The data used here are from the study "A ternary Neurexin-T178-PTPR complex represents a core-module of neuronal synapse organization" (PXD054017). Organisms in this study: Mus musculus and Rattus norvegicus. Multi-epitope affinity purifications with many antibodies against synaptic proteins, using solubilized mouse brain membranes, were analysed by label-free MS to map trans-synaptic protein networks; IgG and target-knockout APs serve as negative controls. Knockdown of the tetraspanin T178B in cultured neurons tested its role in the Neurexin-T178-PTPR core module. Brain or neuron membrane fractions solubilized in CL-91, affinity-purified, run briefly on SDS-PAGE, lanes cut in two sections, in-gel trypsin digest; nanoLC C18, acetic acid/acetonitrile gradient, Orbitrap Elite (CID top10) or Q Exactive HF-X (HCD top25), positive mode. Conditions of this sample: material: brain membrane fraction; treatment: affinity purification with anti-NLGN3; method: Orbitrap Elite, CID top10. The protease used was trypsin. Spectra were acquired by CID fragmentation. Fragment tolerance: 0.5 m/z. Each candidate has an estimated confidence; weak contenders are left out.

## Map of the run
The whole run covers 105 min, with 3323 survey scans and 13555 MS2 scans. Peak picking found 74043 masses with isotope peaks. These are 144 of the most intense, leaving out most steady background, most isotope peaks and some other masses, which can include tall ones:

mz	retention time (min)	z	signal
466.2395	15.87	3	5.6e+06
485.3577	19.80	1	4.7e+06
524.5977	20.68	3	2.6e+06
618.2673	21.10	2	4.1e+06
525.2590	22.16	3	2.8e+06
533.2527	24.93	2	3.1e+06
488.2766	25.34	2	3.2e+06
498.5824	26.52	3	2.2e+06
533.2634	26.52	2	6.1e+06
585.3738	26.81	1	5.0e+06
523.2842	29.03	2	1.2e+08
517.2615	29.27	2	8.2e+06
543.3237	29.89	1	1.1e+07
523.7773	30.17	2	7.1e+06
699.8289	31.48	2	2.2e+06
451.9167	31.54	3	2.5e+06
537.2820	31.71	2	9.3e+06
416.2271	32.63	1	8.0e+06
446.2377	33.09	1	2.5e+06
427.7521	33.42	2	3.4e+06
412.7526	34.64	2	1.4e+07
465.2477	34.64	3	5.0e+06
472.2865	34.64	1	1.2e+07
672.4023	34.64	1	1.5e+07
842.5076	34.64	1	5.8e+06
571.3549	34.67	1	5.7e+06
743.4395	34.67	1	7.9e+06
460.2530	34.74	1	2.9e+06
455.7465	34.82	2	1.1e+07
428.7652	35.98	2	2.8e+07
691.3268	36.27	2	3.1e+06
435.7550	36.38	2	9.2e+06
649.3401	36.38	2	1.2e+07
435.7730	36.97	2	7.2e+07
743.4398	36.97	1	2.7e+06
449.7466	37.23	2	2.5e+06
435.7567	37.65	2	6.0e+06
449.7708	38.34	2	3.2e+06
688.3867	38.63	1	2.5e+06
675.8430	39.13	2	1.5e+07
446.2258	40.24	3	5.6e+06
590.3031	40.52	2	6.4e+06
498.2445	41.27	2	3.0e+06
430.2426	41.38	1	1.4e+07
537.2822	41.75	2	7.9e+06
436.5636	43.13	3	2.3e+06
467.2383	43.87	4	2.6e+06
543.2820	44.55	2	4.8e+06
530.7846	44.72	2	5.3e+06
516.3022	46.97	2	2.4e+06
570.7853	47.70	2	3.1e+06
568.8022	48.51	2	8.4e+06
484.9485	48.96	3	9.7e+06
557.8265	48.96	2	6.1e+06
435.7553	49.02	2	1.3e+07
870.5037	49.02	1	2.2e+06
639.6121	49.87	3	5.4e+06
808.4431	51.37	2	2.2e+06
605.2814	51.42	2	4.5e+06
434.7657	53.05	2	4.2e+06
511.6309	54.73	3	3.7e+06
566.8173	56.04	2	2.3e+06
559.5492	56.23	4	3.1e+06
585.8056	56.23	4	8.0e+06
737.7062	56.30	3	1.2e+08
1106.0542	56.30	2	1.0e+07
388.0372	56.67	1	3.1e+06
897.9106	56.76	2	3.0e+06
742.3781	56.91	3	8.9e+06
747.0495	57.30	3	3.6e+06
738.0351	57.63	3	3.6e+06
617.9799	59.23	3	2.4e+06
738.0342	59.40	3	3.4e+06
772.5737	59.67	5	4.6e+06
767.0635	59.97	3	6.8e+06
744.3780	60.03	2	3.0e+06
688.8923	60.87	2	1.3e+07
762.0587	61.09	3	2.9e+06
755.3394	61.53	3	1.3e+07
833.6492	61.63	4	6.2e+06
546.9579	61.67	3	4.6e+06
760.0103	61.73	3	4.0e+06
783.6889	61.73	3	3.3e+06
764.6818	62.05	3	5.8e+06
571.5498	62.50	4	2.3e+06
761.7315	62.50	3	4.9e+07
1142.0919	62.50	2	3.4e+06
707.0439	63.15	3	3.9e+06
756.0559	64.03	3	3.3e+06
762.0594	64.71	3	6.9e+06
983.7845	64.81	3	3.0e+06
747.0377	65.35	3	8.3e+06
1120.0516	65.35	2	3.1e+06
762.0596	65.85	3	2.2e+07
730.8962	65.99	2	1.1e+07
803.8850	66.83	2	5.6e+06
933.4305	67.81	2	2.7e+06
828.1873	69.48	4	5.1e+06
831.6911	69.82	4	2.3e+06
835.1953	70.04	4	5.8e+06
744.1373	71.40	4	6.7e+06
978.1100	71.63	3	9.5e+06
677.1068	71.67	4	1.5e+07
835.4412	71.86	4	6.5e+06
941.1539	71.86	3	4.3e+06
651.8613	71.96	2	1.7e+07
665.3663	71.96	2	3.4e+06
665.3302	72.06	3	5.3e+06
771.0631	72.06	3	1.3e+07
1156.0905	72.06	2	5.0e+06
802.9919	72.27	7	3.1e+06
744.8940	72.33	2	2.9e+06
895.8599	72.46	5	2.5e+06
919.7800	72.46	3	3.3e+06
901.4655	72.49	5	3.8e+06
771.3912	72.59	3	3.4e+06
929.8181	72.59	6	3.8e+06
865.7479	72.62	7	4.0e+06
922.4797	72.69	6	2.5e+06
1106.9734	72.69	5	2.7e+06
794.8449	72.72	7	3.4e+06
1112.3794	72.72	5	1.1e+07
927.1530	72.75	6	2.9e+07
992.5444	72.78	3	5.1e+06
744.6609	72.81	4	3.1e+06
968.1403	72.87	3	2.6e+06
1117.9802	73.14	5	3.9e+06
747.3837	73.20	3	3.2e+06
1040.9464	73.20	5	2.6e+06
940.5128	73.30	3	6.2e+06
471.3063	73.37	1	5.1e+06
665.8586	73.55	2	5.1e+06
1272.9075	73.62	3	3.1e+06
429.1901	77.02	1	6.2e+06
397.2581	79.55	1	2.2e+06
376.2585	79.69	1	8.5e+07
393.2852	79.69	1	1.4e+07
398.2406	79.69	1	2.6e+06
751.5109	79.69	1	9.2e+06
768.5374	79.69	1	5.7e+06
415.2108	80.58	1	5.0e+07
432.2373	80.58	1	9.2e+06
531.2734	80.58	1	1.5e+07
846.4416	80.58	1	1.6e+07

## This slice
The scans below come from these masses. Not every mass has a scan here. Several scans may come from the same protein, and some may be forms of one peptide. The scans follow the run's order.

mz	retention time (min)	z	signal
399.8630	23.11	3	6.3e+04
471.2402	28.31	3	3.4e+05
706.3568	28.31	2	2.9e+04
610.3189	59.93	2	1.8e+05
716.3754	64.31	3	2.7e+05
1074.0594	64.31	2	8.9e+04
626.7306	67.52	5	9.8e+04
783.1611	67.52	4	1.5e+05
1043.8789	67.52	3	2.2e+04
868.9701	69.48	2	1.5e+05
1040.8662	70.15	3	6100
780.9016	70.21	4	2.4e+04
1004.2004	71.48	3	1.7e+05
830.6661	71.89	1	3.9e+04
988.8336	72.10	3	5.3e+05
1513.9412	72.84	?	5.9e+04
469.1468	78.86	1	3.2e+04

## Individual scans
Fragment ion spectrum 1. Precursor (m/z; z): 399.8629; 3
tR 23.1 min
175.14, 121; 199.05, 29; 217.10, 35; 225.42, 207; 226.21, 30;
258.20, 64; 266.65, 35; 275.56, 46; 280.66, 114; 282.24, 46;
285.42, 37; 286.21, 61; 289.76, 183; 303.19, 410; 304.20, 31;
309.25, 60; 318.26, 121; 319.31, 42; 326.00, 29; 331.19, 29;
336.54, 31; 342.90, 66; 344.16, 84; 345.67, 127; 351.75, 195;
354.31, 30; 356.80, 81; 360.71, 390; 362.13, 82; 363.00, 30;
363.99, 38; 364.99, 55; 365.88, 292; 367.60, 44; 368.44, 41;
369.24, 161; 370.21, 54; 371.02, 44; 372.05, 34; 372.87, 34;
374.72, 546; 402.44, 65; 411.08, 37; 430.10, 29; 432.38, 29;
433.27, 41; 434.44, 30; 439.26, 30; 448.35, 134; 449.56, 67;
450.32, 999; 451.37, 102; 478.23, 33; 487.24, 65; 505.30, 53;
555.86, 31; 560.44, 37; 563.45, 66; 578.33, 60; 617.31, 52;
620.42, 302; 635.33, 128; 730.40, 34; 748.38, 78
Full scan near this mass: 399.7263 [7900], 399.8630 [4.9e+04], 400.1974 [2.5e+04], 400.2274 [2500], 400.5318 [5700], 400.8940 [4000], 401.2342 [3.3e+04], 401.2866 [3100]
ID: SHHSEGLFQR
Probability: 99%
Runners-up: none
Ion assignments:
450.32 → y3
374.72 → b7^2+
303.19 → y2
620.42 → y5
365.88 → b7-H2O^2+
225.42 → b4^2+
289.76 → b5^2+
448.35 → b8^2+
635.33 → b6
318.26 → b6^2+
175.14 → y1
280.66 → b5-H2O^2+
451.37 → y3 13C
344.16 → b3-H2O
362.13 → b3
748.38 → b7
563.45 → y4
286.21 → y2-NH3
578.33 → b5
617.31 → b6-H2O
433.27 → y3-NH3
730.40 → b7-H2O
555.86 → y9^2+

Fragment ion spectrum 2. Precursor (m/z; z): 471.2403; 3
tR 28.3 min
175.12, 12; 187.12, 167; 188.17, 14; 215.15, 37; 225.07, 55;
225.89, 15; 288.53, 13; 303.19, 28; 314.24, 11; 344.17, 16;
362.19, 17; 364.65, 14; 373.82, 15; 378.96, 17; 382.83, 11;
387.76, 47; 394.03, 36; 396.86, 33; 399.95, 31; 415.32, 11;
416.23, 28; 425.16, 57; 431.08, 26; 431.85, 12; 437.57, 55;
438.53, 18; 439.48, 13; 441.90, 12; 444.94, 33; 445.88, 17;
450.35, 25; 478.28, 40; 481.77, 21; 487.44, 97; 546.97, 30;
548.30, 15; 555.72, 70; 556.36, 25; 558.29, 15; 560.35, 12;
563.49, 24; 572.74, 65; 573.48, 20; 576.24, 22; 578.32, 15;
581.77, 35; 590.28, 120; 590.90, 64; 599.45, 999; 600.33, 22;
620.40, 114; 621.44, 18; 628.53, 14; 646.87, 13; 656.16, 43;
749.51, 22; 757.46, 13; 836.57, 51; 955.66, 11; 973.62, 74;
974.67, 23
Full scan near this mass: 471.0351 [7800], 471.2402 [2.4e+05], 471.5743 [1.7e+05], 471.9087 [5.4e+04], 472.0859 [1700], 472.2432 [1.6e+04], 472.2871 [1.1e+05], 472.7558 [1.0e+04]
Against scan 1, this peptide measures about 214.13 Da heavier. Recurring here: that scan's y2, y3, y4 and y5. Moved by the same mass, divided by the ion's charge: that scan's b3 to 576.24 (b5 here), b5^2+ to 396.86 (b7^2+ here), b6^2+ to 425.16 (b8^2+ here), b7^2+ to 481.77 (b9^2+ here).
ID: TLSHHSEGLFQR
Probability: 99%
Runners-up: none
Ion assignments:
599.45 → y10^2+
187.12 → a2
590.28 → y10-H2O^2+
620.40 → y5
487.44 → y8^2+
973.62 → y8
425.16 → b8^2+
836.57 → y7
387.76 → b7-H2O^2+
478.28 → y8-H2O^2+
215.15 → b2
396.86 → b7^2+
303.19 → y2
416.23 → b8-H2O^2+
450.35 → y3
563.49 → y4
974.67 → y8 13C
576.24 → b5
749.51 → y6
481.77 → b9^2+
621.44 → y5 13C

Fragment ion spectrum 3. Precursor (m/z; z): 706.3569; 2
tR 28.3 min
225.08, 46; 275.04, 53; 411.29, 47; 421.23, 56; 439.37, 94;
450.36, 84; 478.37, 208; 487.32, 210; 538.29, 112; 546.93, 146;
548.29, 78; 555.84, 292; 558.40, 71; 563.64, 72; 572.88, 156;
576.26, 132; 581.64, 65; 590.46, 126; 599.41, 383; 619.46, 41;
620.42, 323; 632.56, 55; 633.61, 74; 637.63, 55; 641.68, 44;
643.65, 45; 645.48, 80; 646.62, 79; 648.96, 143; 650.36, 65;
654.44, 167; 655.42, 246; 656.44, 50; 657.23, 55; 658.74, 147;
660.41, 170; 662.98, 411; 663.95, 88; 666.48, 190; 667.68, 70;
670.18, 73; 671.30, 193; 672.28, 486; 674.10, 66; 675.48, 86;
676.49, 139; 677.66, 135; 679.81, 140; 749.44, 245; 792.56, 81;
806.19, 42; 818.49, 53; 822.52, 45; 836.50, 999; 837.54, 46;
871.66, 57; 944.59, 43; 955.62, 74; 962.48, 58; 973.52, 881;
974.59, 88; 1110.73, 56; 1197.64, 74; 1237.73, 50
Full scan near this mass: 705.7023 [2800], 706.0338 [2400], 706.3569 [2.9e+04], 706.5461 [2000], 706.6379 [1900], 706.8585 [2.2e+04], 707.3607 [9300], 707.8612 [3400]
The same neutral mass as scan 2, at another charge and at about the same time. Shared peaks include scan 2's b5, y3, y5, y6, y7, y8, y8^2+ and y10^2+.
ID: TLSHHSEGLFQR
Probability: 99%
Runners-up: none
Ion assignments:
836.50 → y7
973.52 → y8
599.41 → y10^2+
620.42 → y5
749.44 → y6
487.32 → y8^2+
478.37 → y8-H2O^2+
576.26 → b5
590.46 → y10-H2O^2+
439.37 → b4
974.59 → y8 13C
450.36 → y3
645.48 → b6-H2O
548.29 → a5
955.62 → y8-H2O
1197.64 → y10
558.40 → b5-H2O
962.48 → b9
421.23 → b4-H2O
1110.73 → y9
818.49 → y7-H2O
1237.73 → b11
411.29 → a4
837.54 → y7 13C
944.59 → b9-H2O

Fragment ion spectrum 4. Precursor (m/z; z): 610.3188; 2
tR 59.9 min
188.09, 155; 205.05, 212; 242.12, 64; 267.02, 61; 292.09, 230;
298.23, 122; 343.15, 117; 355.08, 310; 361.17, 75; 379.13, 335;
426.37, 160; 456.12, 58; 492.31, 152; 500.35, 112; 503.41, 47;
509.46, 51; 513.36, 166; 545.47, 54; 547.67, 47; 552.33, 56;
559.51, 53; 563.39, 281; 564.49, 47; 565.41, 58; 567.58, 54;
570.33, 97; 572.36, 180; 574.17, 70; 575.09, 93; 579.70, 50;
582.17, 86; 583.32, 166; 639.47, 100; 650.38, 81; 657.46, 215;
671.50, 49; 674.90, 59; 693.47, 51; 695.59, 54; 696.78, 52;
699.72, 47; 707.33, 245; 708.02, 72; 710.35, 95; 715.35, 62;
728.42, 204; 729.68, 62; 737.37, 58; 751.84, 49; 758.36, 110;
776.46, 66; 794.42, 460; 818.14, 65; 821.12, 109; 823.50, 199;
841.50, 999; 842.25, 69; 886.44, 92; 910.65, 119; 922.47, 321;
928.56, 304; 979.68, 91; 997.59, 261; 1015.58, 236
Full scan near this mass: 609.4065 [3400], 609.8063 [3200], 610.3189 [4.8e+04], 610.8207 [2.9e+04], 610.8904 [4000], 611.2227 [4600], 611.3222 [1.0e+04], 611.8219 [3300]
ID: AIIQSGSALSSW
Probability: 99%
Runners-up: none
Ion assignments:
841.50 → b9
794.42 → y8
379.13 → y3
922.47 → y9
928.56 → b10
563.39 → y5
997.59 → b11-H2O
707.33 → y7
1015.58 → b11
292.09 → y2
657.46 → b7
205.05 → y1
728.42 → b8
823.50 → b9-H2O
513.36 → b5
426.37 → b4
188.09 → y1-NH3
492.31 → y4
298.23 → b3
639.47 → b7-H2O
570.33 → b6
710.35 → b8-H2O
650.38 → y6
361.17 → y3-H2O
776.46 → y8-H2O
552.33 → b6-H2O
564.49 → y5 13C

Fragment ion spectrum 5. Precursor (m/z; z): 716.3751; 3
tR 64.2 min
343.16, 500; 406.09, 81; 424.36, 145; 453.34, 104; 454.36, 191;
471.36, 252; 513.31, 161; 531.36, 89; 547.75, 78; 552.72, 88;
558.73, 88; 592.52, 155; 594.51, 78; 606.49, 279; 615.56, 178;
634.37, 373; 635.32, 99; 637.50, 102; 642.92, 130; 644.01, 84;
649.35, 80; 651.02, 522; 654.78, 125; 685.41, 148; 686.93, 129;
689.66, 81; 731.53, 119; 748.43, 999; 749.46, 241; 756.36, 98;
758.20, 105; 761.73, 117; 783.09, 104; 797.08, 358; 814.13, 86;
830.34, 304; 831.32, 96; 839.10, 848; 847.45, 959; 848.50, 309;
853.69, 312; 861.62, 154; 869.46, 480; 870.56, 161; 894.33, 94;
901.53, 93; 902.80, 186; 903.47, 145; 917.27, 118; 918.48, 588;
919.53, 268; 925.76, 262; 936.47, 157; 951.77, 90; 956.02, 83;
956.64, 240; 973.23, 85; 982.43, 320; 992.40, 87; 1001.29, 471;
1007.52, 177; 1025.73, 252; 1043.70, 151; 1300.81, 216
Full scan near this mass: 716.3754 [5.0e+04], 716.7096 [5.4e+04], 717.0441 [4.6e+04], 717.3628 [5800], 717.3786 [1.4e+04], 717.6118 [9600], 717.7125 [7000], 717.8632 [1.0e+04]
ID: AIIQSGS(fo)ALSSWAVNYQPVK
Probability: 50%
Runners-up: (fo)-AIIQSGSALSSWAVNYQPVK 25%; AIIQS(fo)GSALSSWAVNYQPVK 15%
Ion assignments, assuming the first:
748.43 → y6
847.45 → y7
839.10 → b16^2+
918.48 → y8
651.02 → b13^2+
343.16 → y3
869.46 → b9
1001.29 → b19^2+
634.37 → y5
982.43 → y18^2+
848.50 → y7 13C
606.49 → b12-H2O^2+
919.53 → y8 13C
925.76 → y17^2+
471.36 → y4
749.46 → y6 13C
956.64 → b10
615.56 → b12^2+
513.31 → b5
870.56 → b9 13C
861.62 → y16^2+
685.41 → b7
424.36 → y7^2+
453.34 → y4-H2O
635.32 → y5 13C
756.36 → b8
901.53 → y8-NH3
951.77 → b18^2+

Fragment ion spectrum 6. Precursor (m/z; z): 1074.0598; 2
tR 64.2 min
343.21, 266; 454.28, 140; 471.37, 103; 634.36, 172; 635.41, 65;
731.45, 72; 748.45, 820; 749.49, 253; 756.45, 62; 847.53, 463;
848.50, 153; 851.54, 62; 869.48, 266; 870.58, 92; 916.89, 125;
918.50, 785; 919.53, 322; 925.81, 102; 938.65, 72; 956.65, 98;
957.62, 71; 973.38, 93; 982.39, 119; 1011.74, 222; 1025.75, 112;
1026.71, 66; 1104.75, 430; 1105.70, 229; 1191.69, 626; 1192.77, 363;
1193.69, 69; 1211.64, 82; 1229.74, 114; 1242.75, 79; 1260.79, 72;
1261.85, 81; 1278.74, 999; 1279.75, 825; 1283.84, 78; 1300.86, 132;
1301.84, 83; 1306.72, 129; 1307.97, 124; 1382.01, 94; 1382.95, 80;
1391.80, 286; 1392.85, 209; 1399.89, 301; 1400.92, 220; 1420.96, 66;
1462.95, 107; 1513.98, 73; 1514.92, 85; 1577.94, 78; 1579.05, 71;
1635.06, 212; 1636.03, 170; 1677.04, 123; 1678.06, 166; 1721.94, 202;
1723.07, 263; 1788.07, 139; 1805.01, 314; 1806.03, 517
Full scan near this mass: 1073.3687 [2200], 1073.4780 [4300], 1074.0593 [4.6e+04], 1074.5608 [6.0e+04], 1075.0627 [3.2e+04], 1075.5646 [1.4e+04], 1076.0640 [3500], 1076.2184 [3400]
Relative to scan 4, this peptide measures about 927.48 Da heavier. Moved by the same mass: scan 4's y6 to 1577.94 (y14 here), y7 to 1635.06 (y15 here), y8 to 1721.94 (y16 here).
ID: AIIQSGS(fo)ALSSWAVNYQPVK
Probability: 80%
Runners-up: AIIQS(fo)GSALSSWAVNYQPVK 5%; none of these 15%
Ion assignments, assuming the first:
1278.74 → y11
1279.75 → y11 13C
748.45 → y6
918.50 → y8
1191.69 → y10
847.53 → y7
1104.75 → y9
1192.77 → y10 13C
919.53 → y8 13C
1805.01 → b17
1399.89 → b14
1391.80 → y12
869.48 → b9
343.21 → y3
1723.07 → y16 13C
749.49 → y6 13C
1105.70 → y9 13C
1400.92 → b14 13C
1635.06 → y15
1392.85 → y12 13C
1721.94 → y16
634.36 → y5
1636.03 → y15 13C
848.50 → y7 13C
454.28 → y4-NH3
1788.07 → b17-NH3
1300.86 → b13
1677.04 → b16
982.39 → y18^2+
1229.74 → b12
1025.75 → b11-H2O
1462.95 → y13
471.37 → y4
925.81 → y17^2+
956.65 → b10
870.58 → b9 13C
1514.92 → b15 13C
1301.84 → b13 13C
1211.64 → b12-H2O
1577.94 → y14
1283.84 → b13-NH3
1513.98 → b15
731.45 → y6-NH3
1260.79 → y11-H2O
938.65 → b10-H2O
957.62 → b10 13C
1579.05 → y14 13C
635.41 → y5 13C
851.54 → b9-H2O
756.45 → b8

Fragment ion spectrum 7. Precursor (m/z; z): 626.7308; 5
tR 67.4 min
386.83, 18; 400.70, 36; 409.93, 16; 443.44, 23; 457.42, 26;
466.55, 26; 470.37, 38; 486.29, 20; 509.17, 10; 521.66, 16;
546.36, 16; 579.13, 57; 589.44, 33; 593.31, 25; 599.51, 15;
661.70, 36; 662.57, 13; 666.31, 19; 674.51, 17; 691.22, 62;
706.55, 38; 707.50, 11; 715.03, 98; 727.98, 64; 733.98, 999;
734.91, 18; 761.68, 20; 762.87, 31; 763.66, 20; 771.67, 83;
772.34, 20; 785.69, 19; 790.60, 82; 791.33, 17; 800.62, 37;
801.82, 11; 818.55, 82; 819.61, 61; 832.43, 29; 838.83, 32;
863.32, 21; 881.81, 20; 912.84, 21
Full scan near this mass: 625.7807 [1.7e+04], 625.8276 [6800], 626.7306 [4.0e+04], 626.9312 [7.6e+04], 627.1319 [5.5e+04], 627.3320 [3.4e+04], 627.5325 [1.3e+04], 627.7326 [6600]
ID: RITVFGSGIGASC(cam)VSLLTLSHHSEGLFQR
Probability: 99%
Runners-up: none
Ion assignments:
733.98 → y20^3+
715.03 → y19^3+
771.67 → y21^3+
818.55 → b8
790.60 → y22^3+ or a8
470.37 → b4
706.55 → y12^2+

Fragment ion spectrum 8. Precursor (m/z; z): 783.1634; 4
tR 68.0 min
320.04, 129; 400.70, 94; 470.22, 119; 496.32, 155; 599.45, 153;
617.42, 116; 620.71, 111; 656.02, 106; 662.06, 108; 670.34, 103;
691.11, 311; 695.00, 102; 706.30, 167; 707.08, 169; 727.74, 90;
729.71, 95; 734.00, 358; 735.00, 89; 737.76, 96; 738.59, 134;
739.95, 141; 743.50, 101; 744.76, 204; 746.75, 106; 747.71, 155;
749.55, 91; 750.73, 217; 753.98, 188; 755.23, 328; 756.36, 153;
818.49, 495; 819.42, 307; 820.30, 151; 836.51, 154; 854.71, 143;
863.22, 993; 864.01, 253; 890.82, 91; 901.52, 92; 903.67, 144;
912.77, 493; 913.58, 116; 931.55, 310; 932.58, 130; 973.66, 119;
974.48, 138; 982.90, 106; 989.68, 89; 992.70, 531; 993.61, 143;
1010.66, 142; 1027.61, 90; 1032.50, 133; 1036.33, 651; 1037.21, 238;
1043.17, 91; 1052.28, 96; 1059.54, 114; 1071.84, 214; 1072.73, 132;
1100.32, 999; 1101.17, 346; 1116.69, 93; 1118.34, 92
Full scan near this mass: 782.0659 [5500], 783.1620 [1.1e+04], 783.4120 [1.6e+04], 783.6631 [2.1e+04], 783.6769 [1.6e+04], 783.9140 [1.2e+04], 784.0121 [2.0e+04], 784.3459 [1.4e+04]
The same neutral mass as scan 7, in a different charge state. Shared peaks include scan 7's b4, b8 and y20^3+.
ID: RITVFGSGIGASC(cam)VSLLTLSHHSEGLFQR
Probability: 99%
Runners-up: none
Ion assignments:
1100.32 → y20^2+
863.22 → y15^2+
1036.33 → y18^2+
992.70 → y17^2+
818.49 → b8
912.77 → y16^2+
734.00 → y20^3+
691.11 → y18^3+
931.55 → b9
819.42 → b8 13C
1071.84 → y19^2+
836.51 → y7
599.45 → b5-H2O or y10^2+
1010.66 → b20^2+
932.58 → b9 13C
470.22 → b4
973.66 → y8
617.42 → b5
1059.54 → b11
743.50 → b7-H2O
749.55 → y6

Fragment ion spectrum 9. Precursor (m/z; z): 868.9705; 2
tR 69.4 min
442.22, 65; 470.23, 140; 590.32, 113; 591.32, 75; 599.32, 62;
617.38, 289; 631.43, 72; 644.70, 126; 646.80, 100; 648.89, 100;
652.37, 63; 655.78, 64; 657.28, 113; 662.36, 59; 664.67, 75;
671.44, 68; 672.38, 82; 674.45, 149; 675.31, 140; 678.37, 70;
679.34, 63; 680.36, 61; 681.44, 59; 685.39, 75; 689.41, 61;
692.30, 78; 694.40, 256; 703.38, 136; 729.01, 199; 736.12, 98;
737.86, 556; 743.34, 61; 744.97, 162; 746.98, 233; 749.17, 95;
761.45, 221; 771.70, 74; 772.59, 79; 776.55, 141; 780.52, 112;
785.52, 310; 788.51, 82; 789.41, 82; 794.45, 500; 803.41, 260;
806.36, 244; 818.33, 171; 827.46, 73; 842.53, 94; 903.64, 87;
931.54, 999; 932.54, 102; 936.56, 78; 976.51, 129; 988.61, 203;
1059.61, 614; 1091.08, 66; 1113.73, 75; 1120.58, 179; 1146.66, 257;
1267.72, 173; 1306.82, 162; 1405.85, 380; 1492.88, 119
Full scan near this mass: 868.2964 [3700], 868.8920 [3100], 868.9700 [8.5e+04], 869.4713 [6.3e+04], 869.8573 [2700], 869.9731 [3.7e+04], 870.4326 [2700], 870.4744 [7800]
Against scan 8, this peptide measures about 1392.70 Da lighter. Recurring here: scan 8's b4, b5, b8, b9 and b11.
ID: RITVFGSGIGASC(cam)VSLL
Probability: 99%
Runners-up: none
Ion assignments:
931.54 → b9
1059.61 → b11
737.86 → b15-H2O^2+
794.45 → b16-H2O^2+
1405.85 → b14
617.38 → b5
803.41 → b16^2+
1146.66 → b12
806.36 → y8
746.98 → b15^2+
761.45 → b7
988.61 → b10
1120.58 → y12
1267.72 → y13
818.33 → b8
674.45 → b6
470.23 → b4
703.38 → b14^2+
976.51 → y10
1492.88 → b15
657.28 → b6-NH3
932.54 → b9 13C
591.32 → y5
678.37 → y6
442.22 → a4
599.32 → b5-H2O
743.34 → b7-H2O

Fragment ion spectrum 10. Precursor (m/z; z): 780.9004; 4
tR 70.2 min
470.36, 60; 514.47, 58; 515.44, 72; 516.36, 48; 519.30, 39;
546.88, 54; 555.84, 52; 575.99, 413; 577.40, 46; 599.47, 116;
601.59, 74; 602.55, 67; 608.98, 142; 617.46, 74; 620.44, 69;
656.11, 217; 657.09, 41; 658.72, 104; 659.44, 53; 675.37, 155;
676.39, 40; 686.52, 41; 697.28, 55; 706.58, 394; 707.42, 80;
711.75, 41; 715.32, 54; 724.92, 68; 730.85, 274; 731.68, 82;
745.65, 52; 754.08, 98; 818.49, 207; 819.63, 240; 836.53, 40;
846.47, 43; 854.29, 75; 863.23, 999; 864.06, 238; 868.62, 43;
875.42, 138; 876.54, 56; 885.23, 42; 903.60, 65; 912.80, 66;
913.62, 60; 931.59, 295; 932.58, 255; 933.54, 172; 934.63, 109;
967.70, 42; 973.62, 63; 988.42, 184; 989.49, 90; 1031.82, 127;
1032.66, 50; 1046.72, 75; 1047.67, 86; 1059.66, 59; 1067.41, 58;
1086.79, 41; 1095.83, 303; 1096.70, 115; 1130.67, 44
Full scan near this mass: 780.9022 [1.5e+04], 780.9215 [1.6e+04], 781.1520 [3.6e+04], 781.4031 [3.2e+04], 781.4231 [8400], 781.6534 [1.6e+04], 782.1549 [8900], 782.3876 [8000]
Compared with scan 7, this peptide measures about 9.05 Da lighter. Recurring here: scan 7's b4, b8 and y12^2+. Moved by the same mass, divided by the ion's charge: scan 7's y20^3+ to 730.85.
ID: RITVFGSGIGASC(triox)VSLLTLSHHSEGLFQR
Probability: 85%
Runners-up: none of these 15%
Ion assignments:
863.23 → y15^2+
575.99 → y15^3+
706.58 → y12^2+
1095.83 → y20^2+
931.59 → b9
730.85 → y20^3+
819.63 → y14^2+
656.11 → y11^2+
818.49 → b8
988.42 → y17^2+ or b10
608.98 → y16^3+
1031.82 → y18^2+
599.47 → b5-H2O or y10^2+
617.46 → b5
620.44 → y5
973.62 → y8
470.36 → b4
1059.66 → b11
836.53 → y7

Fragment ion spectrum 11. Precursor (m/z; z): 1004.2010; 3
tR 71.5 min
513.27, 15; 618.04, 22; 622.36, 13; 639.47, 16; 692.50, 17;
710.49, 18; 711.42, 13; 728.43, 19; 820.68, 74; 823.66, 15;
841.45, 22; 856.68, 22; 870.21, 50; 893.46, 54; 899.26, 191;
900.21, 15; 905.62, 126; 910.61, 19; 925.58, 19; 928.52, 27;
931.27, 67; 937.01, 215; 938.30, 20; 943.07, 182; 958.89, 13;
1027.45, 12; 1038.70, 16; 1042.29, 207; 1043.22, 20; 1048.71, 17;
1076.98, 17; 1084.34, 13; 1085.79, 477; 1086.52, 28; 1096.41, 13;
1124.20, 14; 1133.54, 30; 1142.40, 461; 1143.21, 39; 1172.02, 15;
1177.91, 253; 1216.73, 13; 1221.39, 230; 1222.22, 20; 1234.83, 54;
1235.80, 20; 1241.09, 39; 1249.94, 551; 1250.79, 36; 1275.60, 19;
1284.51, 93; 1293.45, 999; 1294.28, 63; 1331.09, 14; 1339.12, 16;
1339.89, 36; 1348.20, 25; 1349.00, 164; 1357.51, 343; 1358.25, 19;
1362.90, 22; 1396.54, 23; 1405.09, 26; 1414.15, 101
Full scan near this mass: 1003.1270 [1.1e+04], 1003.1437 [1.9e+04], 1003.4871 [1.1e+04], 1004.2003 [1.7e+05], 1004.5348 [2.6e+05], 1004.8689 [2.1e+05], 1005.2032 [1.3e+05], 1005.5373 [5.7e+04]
ID: AIIQSGSALSSWAVNYQPVKYTSLLADK
Probability: 99%
Runners-up: none
Ion assignments:
1293.45 → y24^2+
1249.94 → y23^2+
1085.79 → y19^2+
1142.40 → y20^2+
1357.51 → y25^2+
1177.91 → y21^2+
1221.39 → y22^2+
937.01 → y26-H2O^3+ or b18^2+
1042.29 → y18^2+ or b20-H2O^2+
899.26 → y25-H2O^3+
943.07 → y26^3+
1349.00 → y25-NH3^2+
905.62 → y16^2+
1414.15 → y26^2+
1284.51 → y24-H2O^2+ or y24-NH3^2+
820.68 → y14^2+
893.46 → y8-NH3
1234.83 → y11
870.21 → y15^2+
1339.89 → b25^2+
928.52 → b10
1348.20 → y25-H2O^2+
841.45 → b9
618.04 → y11^2+
1362.90 → y12
1235.80 → y11 13C

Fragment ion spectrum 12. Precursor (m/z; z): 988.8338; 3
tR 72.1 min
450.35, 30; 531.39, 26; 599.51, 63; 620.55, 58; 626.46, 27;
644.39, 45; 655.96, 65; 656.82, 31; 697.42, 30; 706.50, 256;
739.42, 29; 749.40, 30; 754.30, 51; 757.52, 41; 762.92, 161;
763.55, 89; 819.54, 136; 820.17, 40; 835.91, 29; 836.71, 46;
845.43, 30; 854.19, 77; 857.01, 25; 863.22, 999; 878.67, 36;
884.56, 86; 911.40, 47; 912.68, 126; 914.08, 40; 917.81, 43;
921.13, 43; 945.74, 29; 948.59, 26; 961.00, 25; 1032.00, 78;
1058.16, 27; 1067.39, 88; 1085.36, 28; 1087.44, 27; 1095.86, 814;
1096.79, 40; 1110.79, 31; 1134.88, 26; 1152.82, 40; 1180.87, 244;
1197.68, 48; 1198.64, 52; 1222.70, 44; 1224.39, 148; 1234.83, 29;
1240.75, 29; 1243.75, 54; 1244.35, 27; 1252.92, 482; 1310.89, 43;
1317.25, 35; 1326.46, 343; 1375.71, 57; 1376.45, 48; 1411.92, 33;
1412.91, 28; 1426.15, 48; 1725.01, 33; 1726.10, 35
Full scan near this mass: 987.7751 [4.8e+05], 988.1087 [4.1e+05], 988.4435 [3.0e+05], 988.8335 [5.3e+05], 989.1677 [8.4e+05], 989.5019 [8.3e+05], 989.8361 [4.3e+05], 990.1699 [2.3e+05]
Against scan 10, this peptide measures about 156.09 Da lighter. Shared peaks include that scan's y5, y12^2+, y15^2+ and y20^2+.
ID: ITVFGSGIGASC(triox)VSLLTLSHHSEGLFQR
Probability: 85%
Runners-up: none of these 15%
Ion assignments:
863.22 → y15^2+
1095.86 → y20^2+
1252.92 → y24^2+
1326.46 → y25^2+
706.50 → y12^2+
1180.87 → y22^2+
1224.39 → y23^2+
912.68 → y16^2+
1067.39 → y19^2+
884.56 → b18^2+ or y25^3+
620.55 → y5
1375.71 → y26^2+
1197.68 → y10
1426.15 → y27^2+
644.39 → b7-H2O
757.52 → b8-H2O
1726.10 → y15 13C
1725.01 → y15
749.40 → y6
450.35 → y3
1240.75 → b13

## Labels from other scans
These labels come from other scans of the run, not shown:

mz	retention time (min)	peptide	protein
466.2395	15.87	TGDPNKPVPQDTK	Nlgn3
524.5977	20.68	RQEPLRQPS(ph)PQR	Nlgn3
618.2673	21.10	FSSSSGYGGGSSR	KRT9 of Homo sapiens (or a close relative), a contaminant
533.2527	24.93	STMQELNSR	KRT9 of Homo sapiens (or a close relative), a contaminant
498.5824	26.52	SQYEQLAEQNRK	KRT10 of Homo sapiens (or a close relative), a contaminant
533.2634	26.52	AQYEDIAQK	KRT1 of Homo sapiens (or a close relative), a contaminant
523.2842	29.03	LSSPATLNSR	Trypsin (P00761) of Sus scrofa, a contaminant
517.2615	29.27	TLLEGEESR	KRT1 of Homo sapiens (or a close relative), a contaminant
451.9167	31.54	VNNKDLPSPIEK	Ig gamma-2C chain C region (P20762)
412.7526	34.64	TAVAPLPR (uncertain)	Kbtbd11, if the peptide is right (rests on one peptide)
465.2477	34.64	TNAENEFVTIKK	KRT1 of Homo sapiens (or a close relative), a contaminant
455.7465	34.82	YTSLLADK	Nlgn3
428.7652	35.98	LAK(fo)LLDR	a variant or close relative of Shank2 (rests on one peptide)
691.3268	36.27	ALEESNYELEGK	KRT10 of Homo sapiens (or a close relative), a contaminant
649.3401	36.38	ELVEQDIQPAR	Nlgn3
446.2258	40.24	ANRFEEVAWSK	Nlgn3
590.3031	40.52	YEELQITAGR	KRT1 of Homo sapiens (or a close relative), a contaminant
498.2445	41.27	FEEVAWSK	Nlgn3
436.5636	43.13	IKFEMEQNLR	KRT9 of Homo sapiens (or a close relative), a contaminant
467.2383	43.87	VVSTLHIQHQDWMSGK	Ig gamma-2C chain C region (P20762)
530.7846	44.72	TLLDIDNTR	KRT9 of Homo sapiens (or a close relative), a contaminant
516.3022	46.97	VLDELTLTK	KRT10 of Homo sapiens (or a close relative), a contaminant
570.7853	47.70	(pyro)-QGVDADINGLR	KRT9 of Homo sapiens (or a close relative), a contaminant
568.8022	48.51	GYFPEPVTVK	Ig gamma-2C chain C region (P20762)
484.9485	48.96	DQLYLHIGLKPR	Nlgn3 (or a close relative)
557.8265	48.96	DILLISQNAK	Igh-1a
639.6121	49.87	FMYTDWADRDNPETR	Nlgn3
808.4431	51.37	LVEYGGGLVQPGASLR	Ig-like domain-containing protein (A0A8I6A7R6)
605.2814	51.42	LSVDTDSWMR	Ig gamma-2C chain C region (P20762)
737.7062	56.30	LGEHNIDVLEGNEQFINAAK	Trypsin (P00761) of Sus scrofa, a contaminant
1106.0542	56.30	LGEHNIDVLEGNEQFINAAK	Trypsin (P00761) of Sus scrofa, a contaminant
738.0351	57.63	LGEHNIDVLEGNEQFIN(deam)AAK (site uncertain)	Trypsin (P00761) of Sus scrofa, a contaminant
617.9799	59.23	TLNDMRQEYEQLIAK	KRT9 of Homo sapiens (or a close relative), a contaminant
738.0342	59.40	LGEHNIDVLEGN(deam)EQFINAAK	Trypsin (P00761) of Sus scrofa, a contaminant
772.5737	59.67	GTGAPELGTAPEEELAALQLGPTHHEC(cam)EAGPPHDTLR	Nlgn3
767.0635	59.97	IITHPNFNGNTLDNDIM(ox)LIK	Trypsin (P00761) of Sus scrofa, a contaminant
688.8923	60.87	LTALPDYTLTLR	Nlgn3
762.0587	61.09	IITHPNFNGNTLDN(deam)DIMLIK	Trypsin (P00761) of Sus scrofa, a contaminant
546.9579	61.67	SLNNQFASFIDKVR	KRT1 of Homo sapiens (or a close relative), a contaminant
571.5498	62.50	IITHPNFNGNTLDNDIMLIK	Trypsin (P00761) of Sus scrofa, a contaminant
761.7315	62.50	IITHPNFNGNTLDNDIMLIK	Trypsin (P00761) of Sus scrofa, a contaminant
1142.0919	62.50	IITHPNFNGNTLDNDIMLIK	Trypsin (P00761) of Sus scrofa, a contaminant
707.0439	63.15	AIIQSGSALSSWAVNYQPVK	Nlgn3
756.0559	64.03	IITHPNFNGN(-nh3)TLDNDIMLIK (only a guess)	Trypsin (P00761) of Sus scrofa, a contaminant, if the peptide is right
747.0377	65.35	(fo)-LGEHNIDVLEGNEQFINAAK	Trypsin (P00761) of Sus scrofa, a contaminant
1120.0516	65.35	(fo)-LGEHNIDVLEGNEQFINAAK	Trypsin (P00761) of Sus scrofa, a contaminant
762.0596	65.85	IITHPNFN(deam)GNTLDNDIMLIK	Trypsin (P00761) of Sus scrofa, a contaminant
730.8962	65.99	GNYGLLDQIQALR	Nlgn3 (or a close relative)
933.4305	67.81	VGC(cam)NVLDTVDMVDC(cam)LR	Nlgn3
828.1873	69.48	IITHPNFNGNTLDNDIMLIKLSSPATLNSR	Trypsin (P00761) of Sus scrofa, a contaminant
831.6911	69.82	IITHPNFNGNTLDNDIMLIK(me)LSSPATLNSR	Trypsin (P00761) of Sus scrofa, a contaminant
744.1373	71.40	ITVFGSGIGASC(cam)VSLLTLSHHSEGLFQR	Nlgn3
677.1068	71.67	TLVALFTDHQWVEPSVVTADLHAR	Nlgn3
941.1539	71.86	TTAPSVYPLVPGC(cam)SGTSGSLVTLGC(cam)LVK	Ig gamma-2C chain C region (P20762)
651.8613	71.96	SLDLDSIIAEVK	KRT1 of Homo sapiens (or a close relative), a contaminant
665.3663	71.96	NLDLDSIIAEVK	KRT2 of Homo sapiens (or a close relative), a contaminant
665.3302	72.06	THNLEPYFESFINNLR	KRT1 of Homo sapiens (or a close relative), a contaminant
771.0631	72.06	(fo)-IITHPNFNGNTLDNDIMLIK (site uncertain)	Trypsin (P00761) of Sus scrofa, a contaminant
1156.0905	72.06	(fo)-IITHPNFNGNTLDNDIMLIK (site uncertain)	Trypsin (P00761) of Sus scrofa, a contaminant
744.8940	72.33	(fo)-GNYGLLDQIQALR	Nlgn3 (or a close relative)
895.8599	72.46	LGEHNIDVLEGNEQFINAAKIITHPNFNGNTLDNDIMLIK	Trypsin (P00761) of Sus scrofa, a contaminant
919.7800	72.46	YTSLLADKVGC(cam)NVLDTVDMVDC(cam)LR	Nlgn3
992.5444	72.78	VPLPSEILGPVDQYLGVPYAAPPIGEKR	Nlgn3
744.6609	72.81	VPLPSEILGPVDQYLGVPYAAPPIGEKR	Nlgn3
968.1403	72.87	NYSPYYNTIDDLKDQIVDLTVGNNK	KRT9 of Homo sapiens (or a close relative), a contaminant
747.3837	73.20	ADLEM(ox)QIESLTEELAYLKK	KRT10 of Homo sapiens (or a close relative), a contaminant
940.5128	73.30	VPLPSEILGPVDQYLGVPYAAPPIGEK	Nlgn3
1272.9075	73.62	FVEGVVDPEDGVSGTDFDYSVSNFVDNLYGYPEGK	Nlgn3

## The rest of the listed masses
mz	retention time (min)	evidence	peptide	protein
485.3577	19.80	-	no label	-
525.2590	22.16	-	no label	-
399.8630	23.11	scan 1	SHHSEGLFQR	Nlgn3
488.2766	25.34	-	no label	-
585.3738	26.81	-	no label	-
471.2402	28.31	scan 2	TLSHHSEGLFQR	Nlgn3
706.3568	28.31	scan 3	TLSHHSEGLFQR	Nlgn3
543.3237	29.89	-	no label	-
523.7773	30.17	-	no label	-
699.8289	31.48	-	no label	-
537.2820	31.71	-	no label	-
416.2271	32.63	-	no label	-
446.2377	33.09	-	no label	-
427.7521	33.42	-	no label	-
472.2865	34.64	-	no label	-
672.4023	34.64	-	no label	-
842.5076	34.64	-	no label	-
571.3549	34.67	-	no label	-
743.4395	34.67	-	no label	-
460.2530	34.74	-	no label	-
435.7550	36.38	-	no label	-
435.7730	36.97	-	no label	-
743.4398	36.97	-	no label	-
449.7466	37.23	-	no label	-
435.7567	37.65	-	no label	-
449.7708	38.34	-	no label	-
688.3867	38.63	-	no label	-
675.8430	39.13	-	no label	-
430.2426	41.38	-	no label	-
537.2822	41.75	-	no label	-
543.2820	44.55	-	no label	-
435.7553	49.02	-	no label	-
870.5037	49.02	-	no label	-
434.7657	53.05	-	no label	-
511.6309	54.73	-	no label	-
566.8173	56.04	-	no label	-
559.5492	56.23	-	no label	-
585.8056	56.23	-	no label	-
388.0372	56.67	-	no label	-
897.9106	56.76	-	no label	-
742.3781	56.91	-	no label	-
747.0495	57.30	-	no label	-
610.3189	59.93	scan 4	AIIQSGSALSSW	Nlgn3
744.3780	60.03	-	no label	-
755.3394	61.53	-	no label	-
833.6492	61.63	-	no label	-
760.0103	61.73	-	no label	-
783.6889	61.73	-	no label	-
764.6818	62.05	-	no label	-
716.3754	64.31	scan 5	AIIQSGS(fo)ALSSWAVNYQPVK (site uncertain)	Nlgn3
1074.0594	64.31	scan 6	AIIQSGS(fo)ALSSWAVNYQPVK (site uncertain)	Nlgn3
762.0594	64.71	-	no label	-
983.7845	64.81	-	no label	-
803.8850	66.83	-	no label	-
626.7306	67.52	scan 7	RITVFGSGIGASC(cam)VSLLTLSHHSEGLFQR	Nlgn3
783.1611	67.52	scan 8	RITVFGSGIGASC(cam)VSLLTLSHHSEGLFQR	Nlgn3
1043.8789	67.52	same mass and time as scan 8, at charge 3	RITVFGSGIGASC(cam)VSLLTLSHHSEGLFQR	Nlgn3
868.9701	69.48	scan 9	RITVFGSGIGASC(cam)VSLL	Nlgn3
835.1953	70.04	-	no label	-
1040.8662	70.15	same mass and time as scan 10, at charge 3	RITVFGSGIGASC(triox)VSLLTLSHHSEGLFQR	Nlgn3
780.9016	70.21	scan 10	RITVFGSGIGASC(triox)VSLLTLSHHSEGLFQR	Nlgn3
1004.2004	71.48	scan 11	AIIQSGSALSSWAVNYQPVKYTSLLADK	Nlgn3
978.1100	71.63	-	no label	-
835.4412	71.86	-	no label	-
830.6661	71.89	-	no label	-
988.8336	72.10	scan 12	ITVFGSGIGASC(triox)VSLLTLSHHSEGLFQR	Nlgn3
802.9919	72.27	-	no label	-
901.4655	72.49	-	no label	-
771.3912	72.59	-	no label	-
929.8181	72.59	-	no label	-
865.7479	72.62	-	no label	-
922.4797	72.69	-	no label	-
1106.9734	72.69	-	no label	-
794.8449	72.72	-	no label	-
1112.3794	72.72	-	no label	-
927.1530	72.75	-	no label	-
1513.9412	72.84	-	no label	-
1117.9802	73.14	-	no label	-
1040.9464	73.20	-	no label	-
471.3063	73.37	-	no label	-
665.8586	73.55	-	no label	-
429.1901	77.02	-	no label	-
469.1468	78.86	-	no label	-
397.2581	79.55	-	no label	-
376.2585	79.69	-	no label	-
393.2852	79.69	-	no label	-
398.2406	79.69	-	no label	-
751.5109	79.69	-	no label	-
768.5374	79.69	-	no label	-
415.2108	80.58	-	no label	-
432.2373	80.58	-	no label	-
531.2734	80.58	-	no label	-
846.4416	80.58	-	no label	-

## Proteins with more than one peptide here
- Scans 1, 2, 3, 4, 5, 6, 7, 8, 9, 10, 11 and 12: 8 peptides of Neuroligin-3 (Nlgn3, Q8BYM5, Mus musculus). These scans cover residues 258-314 of its 825 residues.